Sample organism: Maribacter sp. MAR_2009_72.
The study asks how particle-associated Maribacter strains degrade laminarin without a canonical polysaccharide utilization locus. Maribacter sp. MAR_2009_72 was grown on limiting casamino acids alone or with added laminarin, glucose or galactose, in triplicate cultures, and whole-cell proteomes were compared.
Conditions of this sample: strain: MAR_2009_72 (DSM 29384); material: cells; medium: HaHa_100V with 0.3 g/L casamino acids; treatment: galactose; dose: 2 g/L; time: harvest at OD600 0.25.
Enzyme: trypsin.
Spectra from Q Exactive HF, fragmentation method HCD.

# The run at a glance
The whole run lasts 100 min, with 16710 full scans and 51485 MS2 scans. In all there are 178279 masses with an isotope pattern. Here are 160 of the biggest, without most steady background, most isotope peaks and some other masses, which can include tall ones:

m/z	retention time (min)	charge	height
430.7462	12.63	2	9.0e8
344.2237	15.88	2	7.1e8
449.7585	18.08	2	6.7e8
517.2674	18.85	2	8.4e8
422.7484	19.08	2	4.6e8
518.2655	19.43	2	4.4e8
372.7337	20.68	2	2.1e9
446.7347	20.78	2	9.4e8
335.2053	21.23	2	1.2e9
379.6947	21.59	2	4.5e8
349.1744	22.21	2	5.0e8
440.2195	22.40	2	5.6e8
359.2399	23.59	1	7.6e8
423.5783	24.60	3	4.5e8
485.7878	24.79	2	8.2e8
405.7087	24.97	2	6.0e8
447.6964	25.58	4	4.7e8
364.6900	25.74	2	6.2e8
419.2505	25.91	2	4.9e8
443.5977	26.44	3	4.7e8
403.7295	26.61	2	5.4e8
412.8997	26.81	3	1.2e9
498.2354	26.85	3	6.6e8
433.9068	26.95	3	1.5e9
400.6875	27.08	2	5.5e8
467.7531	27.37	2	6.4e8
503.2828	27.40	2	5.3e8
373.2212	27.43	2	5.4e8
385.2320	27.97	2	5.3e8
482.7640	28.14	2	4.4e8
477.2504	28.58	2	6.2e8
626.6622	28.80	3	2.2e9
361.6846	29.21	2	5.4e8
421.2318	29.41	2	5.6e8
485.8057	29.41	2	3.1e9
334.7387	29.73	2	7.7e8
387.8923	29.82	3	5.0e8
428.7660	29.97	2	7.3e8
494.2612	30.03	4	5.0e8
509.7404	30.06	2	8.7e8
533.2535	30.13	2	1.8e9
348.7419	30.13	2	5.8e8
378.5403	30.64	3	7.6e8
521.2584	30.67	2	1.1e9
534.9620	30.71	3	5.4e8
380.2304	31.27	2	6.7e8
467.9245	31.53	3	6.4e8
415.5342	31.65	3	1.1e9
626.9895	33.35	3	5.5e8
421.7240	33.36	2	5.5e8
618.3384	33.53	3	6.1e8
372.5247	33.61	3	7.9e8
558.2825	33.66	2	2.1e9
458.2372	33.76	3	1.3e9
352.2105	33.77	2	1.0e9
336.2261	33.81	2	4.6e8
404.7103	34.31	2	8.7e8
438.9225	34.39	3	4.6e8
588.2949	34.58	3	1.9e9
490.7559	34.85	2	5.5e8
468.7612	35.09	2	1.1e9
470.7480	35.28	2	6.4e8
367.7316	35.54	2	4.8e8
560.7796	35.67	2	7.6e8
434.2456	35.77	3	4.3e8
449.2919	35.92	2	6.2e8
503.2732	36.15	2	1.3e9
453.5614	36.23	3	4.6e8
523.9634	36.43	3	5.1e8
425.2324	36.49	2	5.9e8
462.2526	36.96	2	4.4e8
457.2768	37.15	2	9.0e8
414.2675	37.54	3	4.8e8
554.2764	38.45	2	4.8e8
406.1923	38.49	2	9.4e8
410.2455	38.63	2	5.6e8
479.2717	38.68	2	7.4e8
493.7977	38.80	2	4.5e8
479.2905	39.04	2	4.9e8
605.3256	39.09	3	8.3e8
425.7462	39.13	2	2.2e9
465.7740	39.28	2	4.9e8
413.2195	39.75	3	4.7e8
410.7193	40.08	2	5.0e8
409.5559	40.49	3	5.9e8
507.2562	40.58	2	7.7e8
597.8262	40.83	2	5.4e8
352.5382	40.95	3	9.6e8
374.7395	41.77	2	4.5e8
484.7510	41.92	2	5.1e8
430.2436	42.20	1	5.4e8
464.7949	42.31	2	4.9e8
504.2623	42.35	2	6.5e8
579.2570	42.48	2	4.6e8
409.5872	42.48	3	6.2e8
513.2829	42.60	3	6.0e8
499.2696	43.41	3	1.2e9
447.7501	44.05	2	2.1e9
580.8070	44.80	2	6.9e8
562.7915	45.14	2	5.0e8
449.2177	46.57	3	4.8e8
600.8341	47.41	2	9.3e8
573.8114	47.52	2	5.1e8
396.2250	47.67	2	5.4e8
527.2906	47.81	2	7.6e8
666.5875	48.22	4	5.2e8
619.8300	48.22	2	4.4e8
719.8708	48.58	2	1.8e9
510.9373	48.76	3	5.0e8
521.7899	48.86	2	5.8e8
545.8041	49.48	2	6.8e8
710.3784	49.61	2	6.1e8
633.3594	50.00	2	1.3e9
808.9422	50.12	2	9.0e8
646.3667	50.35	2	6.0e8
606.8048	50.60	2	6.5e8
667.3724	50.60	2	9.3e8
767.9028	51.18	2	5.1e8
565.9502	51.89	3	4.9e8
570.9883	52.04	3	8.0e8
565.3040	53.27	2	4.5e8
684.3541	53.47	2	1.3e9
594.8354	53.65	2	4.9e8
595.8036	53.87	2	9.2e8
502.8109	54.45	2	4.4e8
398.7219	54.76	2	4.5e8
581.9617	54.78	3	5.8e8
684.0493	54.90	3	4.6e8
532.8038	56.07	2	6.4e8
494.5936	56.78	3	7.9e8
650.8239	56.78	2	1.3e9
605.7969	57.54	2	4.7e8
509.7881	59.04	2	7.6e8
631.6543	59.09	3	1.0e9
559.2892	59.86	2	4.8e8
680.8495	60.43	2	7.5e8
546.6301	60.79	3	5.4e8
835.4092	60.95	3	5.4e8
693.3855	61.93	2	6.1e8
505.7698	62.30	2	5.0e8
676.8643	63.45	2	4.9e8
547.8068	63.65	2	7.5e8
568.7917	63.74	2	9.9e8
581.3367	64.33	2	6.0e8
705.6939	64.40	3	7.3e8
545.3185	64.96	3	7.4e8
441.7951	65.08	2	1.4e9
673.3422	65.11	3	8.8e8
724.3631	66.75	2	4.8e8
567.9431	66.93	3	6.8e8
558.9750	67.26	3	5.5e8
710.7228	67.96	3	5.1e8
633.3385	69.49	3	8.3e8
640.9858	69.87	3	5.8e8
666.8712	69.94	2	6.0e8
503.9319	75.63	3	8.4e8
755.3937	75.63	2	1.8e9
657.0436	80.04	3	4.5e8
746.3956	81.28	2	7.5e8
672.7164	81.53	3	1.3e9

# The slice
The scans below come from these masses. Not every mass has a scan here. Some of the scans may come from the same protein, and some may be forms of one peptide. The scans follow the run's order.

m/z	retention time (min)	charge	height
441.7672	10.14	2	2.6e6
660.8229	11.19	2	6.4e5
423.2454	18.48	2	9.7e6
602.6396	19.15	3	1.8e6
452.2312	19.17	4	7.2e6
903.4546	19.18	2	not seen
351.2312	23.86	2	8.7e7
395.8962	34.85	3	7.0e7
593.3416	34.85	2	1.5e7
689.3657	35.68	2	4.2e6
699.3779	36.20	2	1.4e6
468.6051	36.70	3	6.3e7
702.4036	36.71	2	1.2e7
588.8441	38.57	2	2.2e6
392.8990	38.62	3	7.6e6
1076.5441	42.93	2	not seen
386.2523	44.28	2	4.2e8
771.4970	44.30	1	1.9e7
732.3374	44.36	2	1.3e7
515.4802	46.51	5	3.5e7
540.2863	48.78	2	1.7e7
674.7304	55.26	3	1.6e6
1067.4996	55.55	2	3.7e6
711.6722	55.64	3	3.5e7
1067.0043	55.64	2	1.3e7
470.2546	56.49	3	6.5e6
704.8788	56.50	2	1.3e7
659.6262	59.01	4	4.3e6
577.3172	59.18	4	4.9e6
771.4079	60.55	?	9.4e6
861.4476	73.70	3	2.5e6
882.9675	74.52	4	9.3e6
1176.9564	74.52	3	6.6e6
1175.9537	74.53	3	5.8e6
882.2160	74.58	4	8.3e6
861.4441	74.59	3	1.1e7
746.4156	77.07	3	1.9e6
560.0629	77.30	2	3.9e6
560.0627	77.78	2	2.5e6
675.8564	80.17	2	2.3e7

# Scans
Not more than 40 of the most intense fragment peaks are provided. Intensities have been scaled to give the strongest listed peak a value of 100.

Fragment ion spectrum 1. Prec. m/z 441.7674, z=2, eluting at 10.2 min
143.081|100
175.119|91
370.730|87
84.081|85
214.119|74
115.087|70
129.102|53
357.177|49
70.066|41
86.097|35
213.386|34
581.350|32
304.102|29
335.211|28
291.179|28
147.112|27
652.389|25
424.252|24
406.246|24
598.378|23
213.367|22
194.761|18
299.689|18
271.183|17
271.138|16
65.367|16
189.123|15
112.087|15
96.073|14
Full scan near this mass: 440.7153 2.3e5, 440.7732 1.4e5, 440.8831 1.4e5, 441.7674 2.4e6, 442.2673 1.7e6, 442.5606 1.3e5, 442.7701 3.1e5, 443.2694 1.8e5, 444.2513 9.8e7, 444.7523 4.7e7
ID: AAAAGPIRR (confidence 95%)
Ion assignments:
70.066	P immonium
86.097	L/I immonium
112.087	R-NH3 immonium
115.087	a2
143.081	b2
175.119	y1
214.119	b3
271.138	int(AAAG)
271.183	y4^2
291.179	y5-NH3^2
299.689	y5^2
335.211	y6^2
370.730	y7^2
406.246	y8^2
581.350	y5-NH3
598.378	y5
652.389	y6-NH3

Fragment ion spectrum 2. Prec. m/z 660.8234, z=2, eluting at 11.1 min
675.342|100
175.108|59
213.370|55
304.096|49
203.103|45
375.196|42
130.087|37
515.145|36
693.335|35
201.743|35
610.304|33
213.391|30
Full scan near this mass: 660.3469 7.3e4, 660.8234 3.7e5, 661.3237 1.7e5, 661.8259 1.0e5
ID: TTENTVTNNQAK (confidence 80%)
Ion assignments:
130.087	y1-NH3
175.108	a2
203.103	b2
610.304	y11^2
675.342	y6

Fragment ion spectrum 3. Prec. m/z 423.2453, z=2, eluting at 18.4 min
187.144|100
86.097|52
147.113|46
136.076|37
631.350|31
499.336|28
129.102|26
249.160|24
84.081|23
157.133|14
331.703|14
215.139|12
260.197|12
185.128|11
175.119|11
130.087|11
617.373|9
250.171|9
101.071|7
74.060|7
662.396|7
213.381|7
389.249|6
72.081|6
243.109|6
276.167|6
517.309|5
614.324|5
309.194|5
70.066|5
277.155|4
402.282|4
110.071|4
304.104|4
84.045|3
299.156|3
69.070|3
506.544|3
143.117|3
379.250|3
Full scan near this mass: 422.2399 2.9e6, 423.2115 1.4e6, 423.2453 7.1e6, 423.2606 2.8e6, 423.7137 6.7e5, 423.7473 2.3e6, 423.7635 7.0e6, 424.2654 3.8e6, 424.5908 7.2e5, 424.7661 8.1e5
ID: TINQITR (confidence 85%)
Protein: Protein translocase subunit SecY (secY, A0ABY0UQW6, Maribacter dokdonensis)
Ion assignments:
74.060	a1
84.045	Q-NH3 immonium
86.097	L/I immonium
101.071	Q immonium
175.119	y1
187.144	a2
215.139	b2
243.109	int(NQ)
276.167	y2
389.249	y3
517.309	y4
614.324	y5-NH3
631.350	y5

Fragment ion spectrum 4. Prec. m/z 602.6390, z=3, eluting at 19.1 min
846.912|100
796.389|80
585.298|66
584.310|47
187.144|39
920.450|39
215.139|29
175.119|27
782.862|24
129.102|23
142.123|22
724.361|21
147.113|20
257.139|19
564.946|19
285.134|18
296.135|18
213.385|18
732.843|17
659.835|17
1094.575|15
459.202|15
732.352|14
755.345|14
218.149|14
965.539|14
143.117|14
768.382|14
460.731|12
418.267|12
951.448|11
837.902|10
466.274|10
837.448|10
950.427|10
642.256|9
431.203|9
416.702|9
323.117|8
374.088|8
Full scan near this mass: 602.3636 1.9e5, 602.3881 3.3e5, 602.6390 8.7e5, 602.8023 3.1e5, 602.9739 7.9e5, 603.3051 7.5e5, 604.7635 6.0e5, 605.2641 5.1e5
ID: ITGSESHEKLEEYRK (confidence 99%)
Ion assignments:
129.102	y1-H2O
147.113	y1
187.144	a2
215.139	b2
466.274	y3
564.946	y14^3
659.835	y10^2
724.361	y5
796.389	y13^2
837.448	y6
837.902	y14-H2O^2
846.912	y14^2
951.448	b9-H2O
965.539	y7
1094.575	y8

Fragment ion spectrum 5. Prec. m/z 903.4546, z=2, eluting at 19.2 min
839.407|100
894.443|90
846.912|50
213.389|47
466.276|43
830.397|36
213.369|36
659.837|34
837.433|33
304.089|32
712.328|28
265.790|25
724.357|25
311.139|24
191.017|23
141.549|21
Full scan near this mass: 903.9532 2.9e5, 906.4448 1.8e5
Same neutral mass as scan 4, at another charge and at about the same time. Shared peaks include that scan's y3, y5, y6, y10^2 and y14^2.
ID: ITGSESHEKLEEYRK (confidence 99%)
Ion assignments:
466.276	y3
659.837	y10^2
712.328	b7
724.357	y5
830.397	b14^2
837.433	y6
846.912	y14^2
894.443	prec-H2O^2

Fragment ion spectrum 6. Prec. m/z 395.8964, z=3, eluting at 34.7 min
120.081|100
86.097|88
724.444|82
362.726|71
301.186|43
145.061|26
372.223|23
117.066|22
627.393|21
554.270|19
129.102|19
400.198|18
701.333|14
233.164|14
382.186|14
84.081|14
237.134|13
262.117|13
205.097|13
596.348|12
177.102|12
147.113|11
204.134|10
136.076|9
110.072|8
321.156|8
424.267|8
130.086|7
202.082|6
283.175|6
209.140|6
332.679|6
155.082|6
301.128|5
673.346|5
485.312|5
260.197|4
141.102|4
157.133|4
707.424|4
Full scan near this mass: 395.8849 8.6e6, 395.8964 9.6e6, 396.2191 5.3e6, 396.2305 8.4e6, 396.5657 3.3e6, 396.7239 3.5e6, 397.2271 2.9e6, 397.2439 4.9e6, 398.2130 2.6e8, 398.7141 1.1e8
ID: SGGFIPGIRPGK (confidence 99%)
Protein: Protein translocase subunit SecY (secY, A0ABY0UQW6, Maribacter dokdonensis)
Ion assignments:
84.081	K-NH3 immonium
86.097	L/I immonium
117.066	a2
120.081	F immonium
129.102	y1-H2O
130.086	y1-NH3
145.061	b2
147.113	y1
155.082	int(PG)
177.102	int(GF-CO)
202.082	b3
204.134	y2
205.097	int(GF)
262.117	int(GGF)
283.175	y3-H2O
301.186	y3
362.726	y7^2
424.267	int(PGIR)
627.393	y6
707.424	y7-NH3
724.444	y7

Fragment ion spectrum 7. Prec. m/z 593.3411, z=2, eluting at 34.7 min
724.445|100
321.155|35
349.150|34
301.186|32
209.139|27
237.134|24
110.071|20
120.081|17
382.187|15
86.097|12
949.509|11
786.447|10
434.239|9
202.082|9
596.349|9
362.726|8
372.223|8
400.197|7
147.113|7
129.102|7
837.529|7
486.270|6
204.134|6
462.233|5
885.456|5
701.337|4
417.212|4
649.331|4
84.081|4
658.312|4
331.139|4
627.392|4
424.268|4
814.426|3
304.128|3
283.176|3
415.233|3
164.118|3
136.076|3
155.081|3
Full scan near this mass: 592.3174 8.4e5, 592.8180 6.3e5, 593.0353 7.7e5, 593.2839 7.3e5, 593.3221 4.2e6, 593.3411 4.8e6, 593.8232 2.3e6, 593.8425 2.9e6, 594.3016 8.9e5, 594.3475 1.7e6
The same neutral mass as scan 6, at another charge and at about the same time. Shared peaks include scan 6's b3, y1, y2, y3, y6, y7 and y7^2.
ID: SGGFIPGIRPGK (confidence 99%)
Protein: Protein translocase subunit SecY (secY, A0ABY0UQW6, Maribacter dokdonensis)
Ion assignments:
84.081	K-NH3 immonium
86.097	L/I immonium
120.081	F immonium
129.102	y1-H2O
147.113	y1
155.081	int(PG)
202.082	b3
204.134	y2
283.176	y3-H2O
301.186	y3
321.155	a4
331.139	b4-H2O
349.150	b4
362.726	y7^2
415.233	int(GFIP)
424.268	int(PGIR)
434.239	a5
462.233	b5
627.392	y6
724.445	y7
837.529	y8
Looks chimeric with: HVYPGFIAPGK (2+, m/z 593.32): b2 237.134, y4 372.223, b3 400.197, b6 701.337, y8 786.447, b7 814.426, b8 885.456, y9 949.509

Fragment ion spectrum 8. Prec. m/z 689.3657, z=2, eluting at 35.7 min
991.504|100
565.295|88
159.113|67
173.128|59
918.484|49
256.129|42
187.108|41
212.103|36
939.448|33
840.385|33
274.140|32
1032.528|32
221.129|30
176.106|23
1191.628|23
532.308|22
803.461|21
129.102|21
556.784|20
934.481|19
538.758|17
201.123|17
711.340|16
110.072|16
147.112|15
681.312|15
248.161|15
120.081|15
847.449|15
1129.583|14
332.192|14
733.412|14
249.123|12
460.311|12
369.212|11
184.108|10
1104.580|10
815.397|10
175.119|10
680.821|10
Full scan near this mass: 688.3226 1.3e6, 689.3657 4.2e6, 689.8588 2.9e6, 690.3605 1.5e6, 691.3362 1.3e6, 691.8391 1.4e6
ID: SVSIGSNTGDVITK (confidence 99%)
Ion assignments:
129.102	y1-H2O
147.112	y1
159.113	a2
187.108	b2
248.161	y2
256.129	b3-H2O
274.140	b3
369.212	b4-H2O
460.311	y4
733.412	y7
847.449	y8
934.481	y9
991.504	y10
1104.580	y11
1191.628	y12

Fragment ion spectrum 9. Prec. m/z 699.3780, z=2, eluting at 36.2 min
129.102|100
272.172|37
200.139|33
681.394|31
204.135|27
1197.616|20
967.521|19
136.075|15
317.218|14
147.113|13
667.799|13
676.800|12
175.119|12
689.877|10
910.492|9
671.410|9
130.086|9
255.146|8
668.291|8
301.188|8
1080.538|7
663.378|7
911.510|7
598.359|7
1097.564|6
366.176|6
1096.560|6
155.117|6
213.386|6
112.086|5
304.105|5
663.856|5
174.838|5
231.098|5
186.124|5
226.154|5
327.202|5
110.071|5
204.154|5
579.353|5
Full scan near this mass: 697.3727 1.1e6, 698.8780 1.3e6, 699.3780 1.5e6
ID: AKTEGPYAYVIGK via the M+1 peak (confidence 99%)
Ion assignments:
129.102	y1-H2O
130.086	y1-NH3
136.075	Y immonium
147.113	y1
186.124	y2-H2O
200.139	b2
204.135	y2
301.188	b3
317.218	y3
579.353	y5
689.877	prec-H2O^2
910.492	y8
967.521	y9
1080.538	b10
1096.560	y10
1097.564	y10 13C
1197.616	y11

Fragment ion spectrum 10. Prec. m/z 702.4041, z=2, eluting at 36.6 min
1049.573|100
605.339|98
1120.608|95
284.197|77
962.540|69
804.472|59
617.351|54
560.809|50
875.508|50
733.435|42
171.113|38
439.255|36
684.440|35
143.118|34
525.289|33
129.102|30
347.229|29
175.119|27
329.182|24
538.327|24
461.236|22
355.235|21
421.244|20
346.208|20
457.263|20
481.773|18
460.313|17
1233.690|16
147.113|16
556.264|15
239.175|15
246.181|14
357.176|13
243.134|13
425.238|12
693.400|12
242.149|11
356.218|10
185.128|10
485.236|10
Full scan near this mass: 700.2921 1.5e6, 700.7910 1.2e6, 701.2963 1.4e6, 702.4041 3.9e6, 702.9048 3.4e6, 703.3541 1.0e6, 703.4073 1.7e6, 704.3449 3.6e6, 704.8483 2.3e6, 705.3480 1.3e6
ID: GIIASSAAKPFSVR (confidence 99%)
Ion assignments:
143.118	a2
171.113	b2
175.119	y1
185.128	int(IA)
284.197	b3
355.235	b4
481.773	y9^2
525.289	y10^2
560.809	y11^2
605.339	y5
617.351	y12^2
693.400	prec-H2O^2
733.435	y6
804.472	y7
875.508	y8
962.540	y9
1049.573	y10
1120.608	y11
1233.690	y12

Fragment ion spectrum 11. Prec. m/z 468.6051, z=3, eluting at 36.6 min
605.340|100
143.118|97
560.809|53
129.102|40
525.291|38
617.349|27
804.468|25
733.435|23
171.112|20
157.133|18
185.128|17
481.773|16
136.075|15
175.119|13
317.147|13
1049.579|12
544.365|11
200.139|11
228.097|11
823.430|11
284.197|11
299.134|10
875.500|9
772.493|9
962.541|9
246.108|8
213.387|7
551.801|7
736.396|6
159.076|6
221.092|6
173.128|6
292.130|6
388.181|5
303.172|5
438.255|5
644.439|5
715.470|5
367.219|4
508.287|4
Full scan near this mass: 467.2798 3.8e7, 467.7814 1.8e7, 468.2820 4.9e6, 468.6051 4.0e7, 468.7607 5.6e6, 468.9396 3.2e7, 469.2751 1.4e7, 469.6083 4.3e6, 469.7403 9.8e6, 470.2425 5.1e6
The same neutral mass as scan 10, at another charge and at about the same time. The peaks in common include that scan's y7, y8, y9, y9^2, y10, y10^2, y11^2 and y12^2.
ID: GIIASSAAKPFSVR (confidence 99%)
Ion assignments:
143.118	a2
157.133	int(IA-CO)
159.076	int(AS)
171.112	b2
175.119	y1
185.128	int(IA)
200.139	int(AK)
228.097	int(ASS-H2O)
246.108	int(ASS)
284.197	b3
303.172	y5^2
317.147	int(ASSA)
367.219	y6^2
438.255	y8^2
481.773	y9^2
508.287	y4
525.291	y10^2
551.801	y11-H2O^2
560.809	y11^2
605.340	y5
617.349	y12^2
733.435	y6
804.468	y7
875.500	y8
962.541	y9
1049.579	y10

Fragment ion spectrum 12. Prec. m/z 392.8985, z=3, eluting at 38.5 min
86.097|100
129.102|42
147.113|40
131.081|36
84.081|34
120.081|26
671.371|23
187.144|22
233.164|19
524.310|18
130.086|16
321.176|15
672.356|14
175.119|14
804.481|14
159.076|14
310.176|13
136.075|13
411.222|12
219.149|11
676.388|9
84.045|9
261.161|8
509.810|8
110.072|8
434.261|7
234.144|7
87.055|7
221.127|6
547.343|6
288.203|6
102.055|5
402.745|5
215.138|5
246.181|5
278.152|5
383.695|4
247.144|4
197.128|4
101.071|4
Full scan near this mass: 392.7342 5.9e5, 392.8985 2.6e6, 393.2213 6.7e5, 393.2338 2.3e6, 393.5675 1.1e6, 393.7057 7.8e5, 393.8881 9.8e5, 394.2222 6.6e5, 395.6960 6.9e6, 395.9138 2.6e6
ID: SATIKELLSSK (confidence 99%)
Ion assignments:
84.045	E-H2O immonium
84.081	K-NH3 immonium
86.097	L/I immonium
102.055	E immonium
129.102	y1-H2O
130.086	y1-NH3
131.081	a2
147.113	y1
159.076	b2
187.144	int(TI-CO)
197.128	int(TI-H2O)
215.138	int(TI)
234.144	y2
321.176	y3
402.745	y7^2
434.261	y4
509.810	y9^2
547.343	y5
676.388	y6
804.481	y7

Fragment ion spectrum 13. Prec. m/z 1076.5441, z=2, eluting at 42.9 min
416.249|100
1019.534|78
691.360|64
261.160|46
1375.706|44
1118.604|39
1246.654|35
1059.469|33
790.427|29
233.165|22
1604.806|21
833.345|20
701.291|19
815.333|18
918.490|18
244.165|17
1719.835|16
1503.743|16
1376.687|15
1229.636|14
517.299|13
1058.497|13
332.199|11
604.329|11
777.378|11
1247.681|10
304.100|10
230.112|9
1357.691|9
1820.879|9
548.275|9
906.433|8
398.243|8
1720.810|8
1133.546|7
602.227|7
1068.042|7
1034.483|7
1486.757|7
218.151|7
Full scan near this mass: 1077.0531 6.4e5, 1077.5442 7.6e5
ID: IFATDTQEQVTQVSSTPTAK (confidence 99%)
Ion assignments:
218.151	y2
230.112	int(TQ)
233.165	a2
261.160	b2
332.199	b3
398.243	y4-H2O
416.249	y4
517.299	y5
548.275	b5
604.329	y6
691.360	y7
777.378	b7
790.427	y8
906.433	b8
918.490	y9
1019.534	y10
1034.483	b9
1068.042	prec-NH3^2
1118.604	y11
1133.546	b10
1229.636	y12-NH3
1246.654	y12
1357.691	y13-H2O
1375.706	y13
1486.757	y14-NH3
1503.743	y14
1604.806	y15
1719.835	y16
1820.879	y17

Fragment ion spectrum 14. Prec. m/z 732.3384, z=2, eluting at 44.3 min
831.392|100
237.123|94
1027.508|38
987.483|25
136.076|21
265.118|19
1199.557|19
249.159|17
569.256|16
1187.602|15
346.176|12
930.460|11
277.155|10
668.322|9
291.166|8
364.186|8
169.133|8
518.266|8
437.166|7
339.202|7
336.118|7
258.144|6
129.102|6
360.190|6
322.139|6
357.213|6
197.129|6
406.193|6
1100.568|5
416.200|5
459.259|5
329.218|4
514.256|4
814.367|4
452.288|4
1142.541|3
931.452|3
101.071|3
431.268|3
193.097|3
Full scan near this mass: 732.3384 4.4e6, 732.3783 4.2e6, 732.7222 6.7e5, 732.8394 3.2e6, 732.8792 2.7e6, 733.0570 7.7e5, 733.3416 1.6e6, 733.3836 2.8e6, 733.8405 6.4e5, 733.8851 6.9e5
ID: TYGDPVYVYDSGK (confidence 99%)
Ion assignments:
129.102	y1-H2O
136.076	Y immonium
169.133	int(PV-CO)
197.129	int(PV)
237.123	a2
265.118	b2
291.166	y3
322.139	b3
336.118	int(YGD)
360.190	int(PVY)
406.193	y4
416.200	y7^2
437.166	b4
459.259	int(PVYV)
514.256	y9^2
569.256	y5
668.322	y6
814.367	y7-NH3
831.392	y7
930.460	y8
1027.508	y9
1142.541	y10
1199.557	y11
Looks chimeric with: IYSLGVPTDQTNR (2+, m/z 732.38): b2 277.155, b3 364.186, y4 518.266, y9 987.483, y10 1100.568, y11 1187.602

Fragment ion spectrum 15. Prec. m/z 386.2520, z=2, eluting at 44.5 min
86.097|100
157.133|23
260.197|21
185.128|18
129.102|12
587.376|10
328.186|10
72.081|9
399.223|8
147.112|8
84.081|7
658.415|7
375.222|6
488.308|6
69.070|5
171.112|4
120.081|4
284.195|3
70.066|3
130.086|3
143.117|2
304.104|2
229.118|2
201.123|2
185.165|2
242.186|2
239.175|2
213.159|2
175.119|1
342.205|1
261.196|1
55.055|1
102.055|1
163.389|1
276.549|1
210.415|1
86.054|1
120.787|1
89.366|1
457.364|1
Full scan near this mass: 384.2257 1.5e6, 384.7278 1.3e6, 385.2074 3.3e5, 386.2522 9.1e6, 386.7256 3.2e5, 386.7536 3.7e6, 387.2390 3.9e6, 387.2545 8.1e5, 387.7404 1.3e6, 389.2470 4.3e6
ID: IAVLDIK (confidence 95%)
Ion assignments:
72.081	V immonium
84.081	K-NH3 immonium
86.097	L/I immonium
129.102	y1-H2O
130.086	y1-NH3
143.117	int(AV-CO)
147.112	y1
157.133	a2
171.112	int(AV)
185.128	b2
185.165	int(VL-CO)
201.123	int(LD-CO)
213.159	int(VL)
229.118	int(LD)
242.186	y2-H2O
260.197	y2
284.195	b3
328.186	int(VLD)
375.222	y3
399.223	int(AVLD)
488.308	y4
587.376	y5
658.415	y6

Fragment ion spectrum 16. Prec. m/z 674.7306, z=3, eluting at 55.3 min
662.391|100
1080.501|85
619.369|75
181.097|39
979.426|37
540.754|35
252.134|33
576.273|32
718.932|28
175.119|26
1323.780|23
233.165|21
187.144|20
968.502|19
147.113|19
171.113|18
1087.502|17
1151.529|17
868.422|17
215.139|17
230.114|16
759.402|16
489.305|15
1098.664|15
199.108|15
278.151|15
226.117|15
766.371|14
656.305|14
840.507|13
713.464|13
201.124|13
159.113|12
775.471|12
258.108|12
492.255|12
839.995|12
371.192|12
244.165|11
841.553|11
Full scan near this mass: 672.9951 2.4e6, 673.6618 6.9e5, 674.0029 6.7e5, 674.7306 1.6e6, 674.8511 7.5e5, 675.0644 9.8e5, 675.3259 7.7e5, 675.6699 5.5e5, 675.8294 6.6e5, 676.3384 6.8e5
ID: LTQELLPQAADKGVGIIVR via the M+1 peak (confidence 98%)
Ion assignments:
175.119	y1
187.144	a2
215.139	b2
258.108	int(AAD)
371.192	int(QEL)
662.391	y13^2
713.464	y7
718.932	y14^2
775.471	y15^2
839.995	y16^2
841.553	y8
1098.664	y11
1323.780	y13

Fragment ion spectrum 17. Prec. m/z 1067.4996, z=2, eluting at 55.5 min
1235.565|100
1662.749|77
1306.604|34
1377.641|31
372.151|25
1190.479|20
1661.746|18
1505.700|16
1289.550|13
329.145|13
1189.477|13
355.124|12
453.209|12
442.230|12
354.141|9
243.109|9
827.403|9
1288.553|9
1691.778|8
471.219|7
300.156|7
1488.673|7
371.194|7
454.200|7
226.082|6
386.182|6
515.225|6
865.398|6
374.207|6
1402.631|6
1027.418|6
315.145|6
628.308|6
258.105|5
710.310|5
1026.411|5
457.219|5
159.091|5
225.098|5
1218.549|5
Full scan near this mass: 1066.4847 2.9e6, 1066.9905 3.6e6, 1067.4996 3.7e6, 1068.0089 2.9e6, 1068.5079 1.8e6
ID: AIDAAWQAAPSWNTSSATER via the M+1 peak (confidence 90%)
Ion assignments:
159.091	W immonium
300.156	b3
315.145	int(WQ)
371.194	b4
386.182	int(AWQ)
442.230	b5
457.219	int(AAWQ)
628.308	b6
827.403	b8
865.398	y8
1218.549	y11-NH3
1235.565	y11
1306.604	y12
1377.641	y13
1488.673	y14-NH3
1505.700	y14
1691.778	y15

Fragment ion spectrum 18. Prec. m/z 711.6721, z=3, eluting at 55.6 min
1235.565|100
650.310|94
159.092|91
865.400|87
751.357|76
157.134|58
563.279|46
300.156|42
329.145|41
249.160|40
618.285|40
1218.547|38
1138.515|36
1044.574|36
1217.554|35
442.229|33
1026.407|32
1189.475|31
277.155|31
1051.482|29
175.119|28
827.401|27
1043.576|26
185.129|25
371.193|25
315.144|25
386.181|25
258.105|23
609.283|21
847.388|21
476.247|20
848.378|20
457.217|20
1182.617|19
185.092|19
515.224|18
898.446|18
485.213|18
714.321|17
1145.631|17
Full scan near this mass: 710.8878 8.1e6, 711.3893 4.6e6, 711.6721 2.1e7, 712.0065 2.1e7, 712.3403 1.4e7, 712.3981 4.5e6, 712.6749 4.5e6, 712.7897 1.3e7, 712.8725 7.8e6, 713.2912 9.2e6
ID: AIDAAWQAAPSWNTSSATER (confidence 99%)
Ion assignments:
157.134	a2
159.092	W immonium
175.119	y1
185.092	int(PS)
185.129	b2
300.156	b3
315.144	int(WQ)
371.193	b4
386.181	int(AWQ)
442.229	b5
457.217	int(AAWQ)
476.247	y4
485.213	int(PSWN)
563.279	y5
609.283	y11-H2O^2
618.285	y11^2
650.310	y6
751.357	y7
827.401	b8
847.388	y8-H2O
848.378	y8-NH3
865.400	y8
898.446	b9
1051.482	y9
1138.515	y10
1217.554	y11-H2O
1218.547	y11-NH3
1235.565	y11

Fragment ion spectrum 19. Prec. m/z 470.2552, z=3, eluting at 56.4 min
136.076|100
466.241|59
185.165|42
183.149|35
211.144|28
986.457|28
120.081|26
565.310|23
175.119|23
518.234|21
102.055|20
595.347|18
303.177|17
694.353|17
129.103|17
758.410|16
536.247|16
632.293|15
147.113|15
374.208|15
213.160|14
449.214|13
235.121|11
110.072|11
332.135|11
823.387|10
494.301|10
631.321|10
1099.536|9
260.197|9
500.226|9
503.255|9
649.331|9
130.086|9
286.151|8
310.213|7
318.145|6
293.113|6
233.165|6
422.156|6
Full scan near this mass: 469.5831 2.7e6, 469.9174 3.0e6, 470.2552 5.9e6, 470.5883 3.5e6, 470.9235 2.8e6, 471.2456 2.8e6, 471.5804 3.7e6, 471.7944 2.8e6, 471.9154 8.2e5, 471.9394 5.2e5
ID: VLPLYEEVYQR (confidence 99%)
Ion assignments:
102.055	E immonium
136.076	Y immonium
175.119	y1
183.149	int(LP-CO)
185.165	a2
211.144	int(LP)
213.160	b2
286.151	y2-NH3
293.113	int(YE)
303.177	y2
310.213	b3
374.208	int(PLY)
422.156	int(YEE)
449.214	y3-NH3
466.241	y3
565.310	y4
632.293	int(PLYEE)
694.353	y5
823.387	y6
986.457	y7
1099.536	y8

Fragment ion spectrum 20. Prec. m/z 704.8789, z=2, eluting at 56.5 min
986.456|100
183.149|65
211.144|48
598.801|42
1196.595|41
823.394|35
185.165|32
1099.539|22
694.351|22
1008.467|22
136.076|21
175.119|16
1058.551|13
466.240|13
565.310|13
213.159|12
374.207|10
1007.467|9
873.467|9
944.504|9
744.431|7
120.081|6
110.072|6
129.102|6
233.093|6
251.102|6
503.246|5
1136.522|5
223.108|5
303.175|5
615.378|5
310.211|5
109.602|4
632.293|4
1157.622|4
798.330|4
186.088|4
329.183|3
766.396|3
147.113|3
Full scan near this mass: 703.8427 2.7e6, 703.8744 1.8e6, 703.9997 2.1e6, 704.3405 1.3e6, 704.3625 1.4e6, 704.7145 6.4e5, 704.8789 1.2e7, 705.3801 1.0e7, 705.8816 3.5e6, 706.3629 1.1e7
Same neutral mass as scan 19, at another charge and at about the same time. Shared peaks include scan 19's y1, y2, y3, y4, y5, y6, y7 and y8.
ID: VLPLYEEVYQR (confidence 99%)
Ion assignments:
136.076	Y immonium
175.119	y1
183.149	int(LP-CO)
185.165	a2
211.144	int(LP)
213.159	b2
303.175	y2
310.211	b3
374.207	int(PLY)
466.240	y3
503.246	int(PLYE)
565.310	y4
598.801	y9^2
632.293	int(PLYEE)
694.351	y5
823.394	y6
986.456	y7
1099.539	y8
1196.595	y9
Looks chimeric with: YSVNAEELLVDR (2+, m/z 704.36): b2 251.102, y5 615.378, y7 873.467, y8 944.504, y9 1058.551, y10 1157.622

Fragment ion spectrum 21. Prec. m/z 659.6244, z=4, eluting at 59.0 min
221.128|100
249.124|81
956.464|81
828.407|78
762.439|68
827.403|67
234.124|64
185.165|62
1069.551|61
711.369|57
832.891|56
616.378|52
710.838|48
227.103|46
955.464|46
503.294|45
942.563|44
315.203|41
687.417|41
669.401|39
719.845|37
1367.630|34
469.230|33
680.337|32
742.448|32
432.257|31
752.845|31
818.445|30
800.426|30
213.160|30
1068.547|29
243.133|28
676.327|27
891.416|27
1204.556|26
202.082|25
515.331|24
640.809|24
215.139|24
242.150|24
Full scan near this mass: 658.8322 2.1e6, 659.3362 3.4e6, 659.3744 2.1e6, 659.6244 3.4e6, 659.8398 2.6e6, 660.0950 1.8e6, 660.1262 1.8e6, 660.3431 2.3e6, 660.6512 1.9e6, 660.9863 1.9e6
ID: AIKNELLAQEPELEISLAEVKPAK via the M+2 peak (confidence 55%)
Ion assignments:
315.203	y3
669.401	b6
742.448	y7
762.439	y14^2
818.445	y15-NH3^2
942.563	y9

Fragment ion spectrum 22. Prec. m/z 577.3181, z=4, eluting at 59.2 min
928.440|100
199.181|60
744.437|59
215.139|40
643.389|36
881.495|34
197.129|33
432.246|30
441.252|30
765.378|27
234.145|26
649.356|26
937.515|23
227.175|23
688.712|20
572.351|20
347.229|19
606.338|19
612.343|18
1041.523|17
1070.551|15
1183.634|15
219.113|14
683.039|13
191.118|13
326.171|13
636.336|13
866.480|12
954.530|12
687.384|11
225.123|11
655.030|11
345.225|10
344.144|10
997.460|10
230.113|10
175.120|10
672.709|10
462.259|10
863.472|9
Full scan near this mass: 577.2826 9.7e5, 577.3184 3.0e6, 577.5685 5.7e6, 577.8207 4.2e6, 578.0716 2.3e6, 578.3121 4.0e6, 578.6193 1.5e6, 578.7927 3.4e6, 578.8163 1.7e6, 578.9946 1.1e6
ID: ELTQEEREIALIHTANILGR (confidence 90%)
Ion assignments:
175.120	y1
199.181	int(LI-CO)
215.139	a2
225.123	b2-H2O
227.175	int(LI)
230.113	int(TQ)
326.171	b3-H2O
345.225	y3
432.246	y8-H2O^2
441.252	y8^2
572.351	y5
612.343	y16^3
643.389	y6
655.030	y17^3
688.712	y18^3
744.437	y7
881.495	y8
997.460	b8-H2O

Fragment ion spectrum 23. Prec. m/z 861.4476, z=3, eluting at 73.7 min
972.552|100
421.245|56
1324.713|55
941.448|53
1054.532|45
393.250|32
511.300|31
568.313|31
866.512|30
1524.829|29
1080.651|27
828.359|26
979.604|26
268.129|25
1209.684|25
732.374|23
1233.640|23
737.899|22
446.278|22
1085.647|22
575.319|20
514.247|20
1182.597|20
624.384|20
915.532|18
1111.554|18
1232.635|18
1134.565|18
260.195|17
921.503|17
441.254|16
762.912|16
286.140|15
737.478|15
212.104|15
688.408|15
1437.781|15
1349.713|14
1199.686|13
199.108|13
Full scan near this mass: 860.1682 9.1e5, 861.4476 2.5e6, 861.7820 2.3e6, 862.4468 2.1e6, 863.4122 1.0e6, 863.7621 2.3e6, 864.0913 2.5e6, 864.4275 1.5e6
ID: LGNHENYLIGASNNLGGGIIEWLK (confidence 99%)
Ion assignments:
260.195	y2
268.129	b3-NH3
421.245	y7-NH3^2
446.278	y3
575.319	y4
688.408	y5
828.359	b7
915.532	y8
941.448	b8
972.552	y9
1054.532	b9
1085.647	y10
1111.554	b10
1182.597	b11
1199.686	y11

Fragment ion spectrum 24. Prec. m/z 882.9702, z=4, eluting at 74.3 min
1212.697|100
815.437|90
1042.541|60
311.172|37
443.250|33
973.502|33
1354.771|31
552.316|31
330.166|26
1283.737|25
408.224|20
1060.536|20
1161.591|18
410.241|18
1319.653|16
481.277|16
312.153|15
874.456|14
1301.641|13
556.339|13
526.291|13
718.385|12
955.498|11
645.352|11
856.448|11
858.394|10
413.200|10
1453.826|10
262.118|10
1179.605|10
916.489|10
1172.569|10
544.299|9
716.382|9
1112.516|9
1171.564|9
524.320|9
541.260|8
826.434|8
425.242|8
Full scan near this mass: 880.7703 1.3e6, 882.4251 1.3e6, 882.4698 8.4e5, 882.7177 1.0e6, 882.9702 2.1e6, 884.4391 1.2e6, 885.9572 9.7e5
ID: LSEIITPSVEQALQGNVSGLAVSATSGTPGSTANIR via the M+3 peak (confidence 85%)
Ion assignments:
312.153	b3-H2O
330.166	b3
408.224	y8^2
413.200	int(PSVE)
425.242	b4-H2O
443.250	b4
541.260	int(PSVEQ)
556.339	b5
718.385	y7
815.437	y8
916.489	y9
955.498	y10-H2O
973.502	y10
1042.541	y11-H2O
1060.536	y11
1161.591	y12
1179.605	b11-H2O
1301.641	y14-H2O
1319.653	y14

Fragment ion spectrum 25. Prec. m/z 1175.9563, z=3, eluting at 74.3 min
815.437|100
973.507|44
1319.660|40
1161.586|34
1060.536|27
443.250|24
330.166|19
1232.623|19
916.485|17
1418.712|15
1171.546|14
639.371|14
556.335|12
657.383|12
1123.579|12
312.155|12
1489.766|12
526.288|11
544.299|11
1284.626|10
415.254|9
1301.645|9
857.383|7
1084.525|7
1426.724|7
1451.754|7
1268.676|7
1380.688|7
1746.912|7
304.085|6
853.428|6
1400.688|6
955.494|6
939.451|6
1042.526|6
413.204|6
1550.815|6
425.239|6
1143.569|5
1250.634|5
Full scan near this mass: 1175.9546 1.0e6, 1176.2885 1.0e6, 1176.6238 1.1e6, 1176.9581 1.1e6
ID: LSEIITPSVEQALQGNVSGLAVSATSGTPGSTANIR (confidence 90%)
Ion assignments:
312.155	b3-H2O
330.166	b3
413.204	int(PSVE)
415.254	a4
425.239	b4-H2O
443.250	b4
556.335	b5
639.371	b6-H2O
657.383	b6
815.437	y8
916.485	y9
955.494	y10-H2O
973.507	y10
1042.526	y11-H2O
1060.536	y11
1143.569	y12-H2O
1161.586	y12
1232.623	y13
1268.676	b12
1301.645	y14-H2O
1319.660	y14
1426.724	y30-NH3^2
1489.766	y16
1746.912	y19

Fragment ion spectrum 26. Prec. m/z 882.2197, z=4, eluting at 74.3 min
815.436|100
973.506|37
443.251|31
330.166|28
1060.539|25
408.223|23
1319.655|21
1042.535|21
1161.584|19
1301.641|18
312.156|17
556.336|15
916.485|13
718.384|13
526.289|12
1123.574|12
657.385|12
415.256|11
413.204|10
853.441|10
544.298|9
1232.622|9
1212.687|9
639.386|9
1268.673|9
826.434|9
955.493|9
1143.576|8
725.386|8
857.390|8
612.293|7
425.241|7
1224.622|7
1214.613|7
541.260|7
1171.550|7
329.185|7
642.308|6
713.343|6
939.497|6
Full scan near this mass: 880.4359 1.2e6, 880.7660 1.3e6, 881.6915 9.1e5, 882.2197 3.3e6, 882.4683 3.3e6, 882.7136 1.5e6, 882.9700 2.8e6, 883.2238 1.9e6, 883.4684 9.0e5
Same neutral mass as scan 25, in a different charge state and at about the same time. The peaks in common include that scan's b12, y8, y9, y10, y11, y12, y13 and y14.
ID: LSEIITPSVEQALQGNVSGLAVSATSGTPGSTANIR (confidence 90%)
Ion assignments:
312.156	b3-H2O
329.185	int(SGLA)
330.166	b3
408.223	y8^2
413.204	int(PSVE)
415.256	a4
425.241	b4-H2O
443.251	b4
541.260	int(PSVEQ)
556.336	b5
657.385	b6
718.384	y7
815.436	y8
916.485	y9
955.493	y10-H2O
973.506	y10
1042.535	y11-H2O
1060.539	y11
1143.576	y12-H2O
1161.584	y12
1214.613	y13-H2O
1232.622	y13
1268.673	b12
1301.641	y14-H2O
1319.655	y14

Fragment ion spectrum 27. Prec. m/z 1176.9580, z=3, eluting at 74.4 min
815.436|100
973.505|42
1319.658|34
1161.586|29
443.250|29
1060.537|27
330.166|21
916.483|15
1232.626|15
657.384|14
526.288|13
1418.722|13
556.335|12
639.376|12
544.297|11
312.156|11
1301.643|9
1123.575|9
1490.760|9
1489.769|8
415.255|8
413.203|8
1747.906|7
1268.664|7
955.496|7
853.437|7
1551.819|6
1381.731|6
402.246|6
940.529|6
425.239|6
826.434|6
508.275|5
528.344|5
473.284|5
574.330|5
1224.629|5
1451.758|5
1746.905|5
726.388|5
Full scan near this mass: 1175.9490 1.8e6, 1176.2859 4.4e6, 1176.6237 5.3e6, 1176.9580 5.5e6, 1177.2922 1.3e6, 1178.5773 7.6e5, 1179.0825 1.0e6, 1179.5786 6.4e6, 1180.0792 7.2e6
ID: LSEIITPSVEQALQGNVSGLAVSATSGTPGSTANIR via the M+3 peak (confidence 95%)
Ion assignments:
312.156	b3-H2O
330.166	b3
402.246	y3
413.203	int(PSVE)
415.255	a4
425.239	b4-H2O
443.250	b4
473.284	y4
556.335	b5
574.330	y5
639.376	b6-H2O
657.384	b6
815.436	y8
916.483	y9
940.529	b9
955.496	y10-H2O
973.505	y10
1060.537	y11
1161.586	y12
1232.626	y13
1268.664	b12
1301.643	y14-H2O
1319.658	y14
1418.722	y15
1489.769	y16
1490.760	y16 13C
1746.905	y19
1747.906	y19 13C

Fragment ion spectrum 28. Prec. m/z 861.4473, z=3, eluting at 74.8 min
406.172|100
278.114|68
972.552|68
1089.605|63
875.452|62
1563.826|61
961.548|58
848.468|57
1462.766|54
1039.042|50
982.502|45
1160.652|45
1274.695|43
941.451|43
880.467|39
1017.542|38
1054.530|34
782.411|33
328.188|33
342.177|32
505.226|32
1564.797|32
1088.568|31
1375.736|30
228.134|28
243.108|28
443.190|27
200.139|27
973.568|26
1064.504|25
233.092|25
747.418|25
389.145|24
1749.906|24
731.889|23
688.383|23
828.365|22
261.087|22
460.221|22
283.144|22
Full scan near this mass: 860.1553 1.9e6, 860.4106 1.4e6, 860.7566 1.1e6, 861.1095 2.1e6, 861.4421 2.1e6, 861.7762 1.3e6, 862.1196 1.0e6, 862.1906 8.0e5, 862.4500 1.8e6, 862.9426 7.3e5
ID: YNQVIDVWTSTNAQLTELAMKR via the M+1 peak (confidence 90%)
Ion assignments:
200.139	int(QV-CO)
228.134	int(QV)
243.108	int(NQ)
261.087	b2-NH3
278.114	b2
328.188	int(VID)
342.177	int(NQV)
389.145	b3-NH3
406.172	b3
731.889	y13^2
747.418	y6
782.411	y14^2
848.468	y7
875.452	y15^2
961.548	y8
982.502	y17^2
1039.042	y18^2
1088.568	y19^2
1089.605	y9
1160.652	y10
1274.695	y11
1375.736	y12
1462.766	y13
1563.826	y14
1749.906	y15

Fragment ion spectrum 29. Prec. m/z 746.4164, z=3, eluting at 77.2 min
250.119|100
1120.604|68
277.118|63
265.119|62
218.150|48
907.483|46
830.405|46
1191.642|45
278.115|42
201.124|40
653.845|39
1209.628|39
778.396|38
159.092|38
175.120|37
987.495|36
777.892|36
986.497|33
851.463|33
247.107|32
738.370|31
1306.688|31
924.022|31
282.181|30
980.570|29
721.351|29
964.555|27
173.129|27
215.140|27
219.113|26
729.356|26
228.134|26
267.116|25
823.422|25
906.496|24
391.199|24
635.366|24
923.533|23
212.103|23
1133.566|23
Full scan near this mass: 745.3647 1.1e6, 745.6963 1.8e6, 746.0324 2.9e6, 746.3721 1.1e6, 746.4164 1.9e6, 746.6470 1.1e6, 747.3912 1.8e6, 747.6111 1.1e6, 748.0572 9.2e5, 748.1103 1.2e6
ID: unassigned

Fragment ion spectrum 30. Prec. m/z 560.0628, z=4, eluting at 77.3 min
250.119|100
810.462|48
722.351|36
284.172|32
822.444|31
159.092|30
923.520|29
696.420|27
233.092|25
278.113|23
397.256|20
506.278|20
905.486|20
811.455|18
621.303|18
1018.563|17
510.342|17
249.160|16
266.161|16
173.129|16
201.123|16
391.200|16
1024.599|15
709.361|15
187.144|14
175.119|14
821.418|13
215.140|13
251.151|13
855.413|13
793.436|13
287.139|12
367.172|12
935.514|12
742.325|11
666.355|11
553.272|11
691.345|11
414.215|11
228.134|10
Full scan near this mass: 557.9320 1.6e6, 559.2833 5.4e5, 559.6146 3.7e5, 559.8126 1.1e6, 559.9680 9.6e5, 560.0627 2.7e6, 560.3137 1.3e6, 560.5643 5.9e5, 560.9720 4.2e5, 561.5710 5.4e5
ID: NYLGSINHSLLTINWLLHK via the M+1 peak (confidence 90%)
Ion assignments:
159.092	W immonium
173.129	int(SI-CO)
187.144	int(LT-CO)
201.123	int(SI)
215.140	int(LT)
228.134	int(IN)
250.119	a2
251.151	int(LH)
266.161	y2-H2O
278.113	b2
284.172	y2
391.200	b3
397.256	y3
414.215	int(INW)
510.342	y4
696.420	y5
793.436	y6-NH3
810.462	y6
923.520	y16^2
1024.599	y8

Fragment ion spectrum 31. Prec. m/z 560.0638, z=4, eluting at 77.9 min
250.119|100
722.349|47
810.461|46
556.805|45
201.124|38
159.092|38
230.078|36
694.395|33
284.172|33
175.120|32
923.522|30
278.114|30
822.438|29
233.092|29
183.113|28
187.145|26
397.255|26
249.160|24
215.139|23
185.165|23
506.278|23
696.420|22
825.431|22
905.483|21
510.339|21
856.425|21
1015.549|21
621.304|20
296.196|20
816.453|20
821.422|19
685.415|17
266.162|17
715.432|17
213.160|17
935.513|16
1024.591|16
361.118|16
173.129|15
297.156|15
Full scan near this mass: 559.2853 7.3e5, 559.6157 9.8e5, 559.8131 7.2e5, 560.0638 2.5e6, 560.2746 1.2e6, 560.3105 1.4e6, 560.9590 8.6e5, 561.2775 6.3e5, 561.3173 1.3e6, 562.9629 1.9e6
ID: NYLGSINHSLLTINWLLHK via the M+1 peak (confidence 90%)
Ion assignments:
159.092	W immonium
250.119	a2
266.162	y2-H2O
278.114	b2
284.172	y2
397.255	y3
510.339	y4
696.420	y5
810.461	y6
923.522	y16^2
1024.591	y8

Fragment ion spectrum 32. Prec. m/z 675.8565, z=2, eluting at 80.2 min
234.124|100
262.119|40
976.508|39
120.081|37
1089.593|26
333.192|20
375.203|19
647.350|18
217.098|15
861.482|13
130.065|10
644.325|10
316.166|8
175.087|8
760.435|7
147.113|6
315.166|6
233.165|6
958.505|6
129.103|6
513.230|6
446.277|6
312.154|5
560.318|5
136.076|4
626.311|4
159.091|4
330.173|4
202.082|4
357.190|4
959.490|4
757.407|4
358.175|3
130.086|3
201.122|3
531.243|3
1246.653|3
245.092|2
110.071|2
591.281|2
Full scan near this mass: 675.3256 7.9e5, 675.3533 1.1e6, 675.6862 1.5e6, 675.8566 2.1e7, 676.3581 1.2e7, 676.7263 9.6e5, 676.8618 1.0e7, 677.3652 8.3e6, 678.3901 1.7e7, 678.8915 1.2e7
ID: NFIDTISNIWK (confidence 99%)
Protein: Protein translocase subunit SecY (secY, A0ABY0UQW6, Maribacter dokdonensis)
Ion assignments:
120.081	F immonium
129.103	y1-H2O
130.086	y1-NH3
147.113	y1
159.091	W immonium
201.122	int(IS)
202.082	int(SN)
234.124	a2
245.092	b2-NH3
262.119	b2
315.166	int(ISN)
316.166	y2-NH3
333.192	y2
357.190	b3-H2O
358.175	b3-NH3
375.203	b3
446.277	y3
560.318	y4
591.281	b5
647.350	y5
760.435	y6
861.482	y7
958.505	y8-H2O
959.490	y8-NH3
976.508	y8
1089.593	y9

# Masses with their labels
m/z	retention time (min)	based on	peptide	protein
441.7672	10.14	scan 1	AAAAGPIRR	-
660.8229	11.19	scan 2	TTENTVTNNQAK (uncertain)	-
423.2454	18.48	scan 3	TINQITR	secY
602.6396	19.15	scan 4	ITGSESHEKLEEYRK	-
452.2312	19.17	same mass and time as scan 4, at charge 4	ITGSESHEKLEEYRK	-
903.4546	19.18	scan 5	ITGSESHEKLEEYRK	-
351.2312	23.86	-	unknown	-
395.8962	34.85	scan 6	SGGFIPGIRPGK	secY
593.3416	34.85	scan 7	SGGFIPGIRPGK	secY
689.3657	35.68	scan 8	SVSIGSNTGDVITK	-
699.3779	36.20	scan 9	AKTEGPYAYVIGK via the M+1 peak	-
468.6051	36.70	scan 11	GIIASSAAKPFSVR	-
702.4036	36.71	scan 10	GIIASSAAKPFSVR	-
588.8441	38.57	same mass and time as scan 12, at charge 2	SATIKELLSSK	-
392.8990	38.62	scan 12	SATIKELLSSK	-
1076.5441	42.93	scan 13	IFATDTQEQVTQVSSTPTAK	-
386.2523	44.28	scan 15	IAVLDIK	-
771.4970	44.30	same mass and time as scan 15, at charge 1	IAVLDIK	-
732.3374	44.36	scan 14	TYGDPVYVYDSGK	-
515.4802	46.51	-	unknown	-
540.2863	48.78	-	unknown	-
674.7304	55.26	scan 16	LTQELLPQAADKGVGIIVR via the M+1 peak	-
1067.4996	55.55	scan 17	AIDAAWQAAPSWNTSSATER via the M+1 peak	-
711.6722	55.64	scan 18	AIDAAWQAAPSWNTSSATER	-
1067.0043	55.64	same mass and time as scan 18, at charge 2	AIDAAWQAAPSWNTSSATER	-
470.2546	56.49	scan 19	VLPLYEEVYQR	-
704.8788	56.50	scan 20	VLPLYEEVYQR	-
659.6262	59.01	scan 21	AIKNELLAQEPELEISLAEVKPAK via the M+2 peak (uncertain)	-
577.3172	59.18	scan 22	ELTQEEREIALIHTANILGR	-
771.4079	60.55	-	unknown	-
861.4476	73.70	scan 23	LGNHENYLIGASNNLGGGIIEWLK	-
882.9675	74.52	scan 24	LSEIITPSVEQALQGNVSGLAVSATSGTPGSTANIR via the M+3 peak	-
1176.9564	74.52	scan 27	LSEIITPSVEQALQGNVSGLAVSATSGTPGSTANIR via the M+3 peak	-
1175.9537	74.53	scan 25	LSEIITPSVEQALQGNVSGLAVSATSGTPGSTANIR	-
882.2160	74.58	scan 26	LSEIITPSVEQALQGNVSGLAVSATSGTPGSTANIR	-
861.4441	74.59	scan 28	YNQVIDVWTSTNAQLTELAMKR via the M+1 peak	-
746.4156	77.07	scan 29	unknown	-
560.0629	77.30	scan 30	NYLGSINHSLLTINWLLHK via the M+1 peak	-
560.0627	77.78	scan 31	NYLGSINHSLLTINWLLHK via the M+1 peak	-
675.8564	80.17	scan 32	NFIDTISNIWK	secY

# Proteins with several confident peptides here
- Scans 3, 6, 7 and 32: 3 peptides of Protein translocase subunit SecY (secY, A0ABY0UQW6, Maribacter dokdonensis). These scans cover residues 3-13, 113-119 and 350-361 of its 447 residues.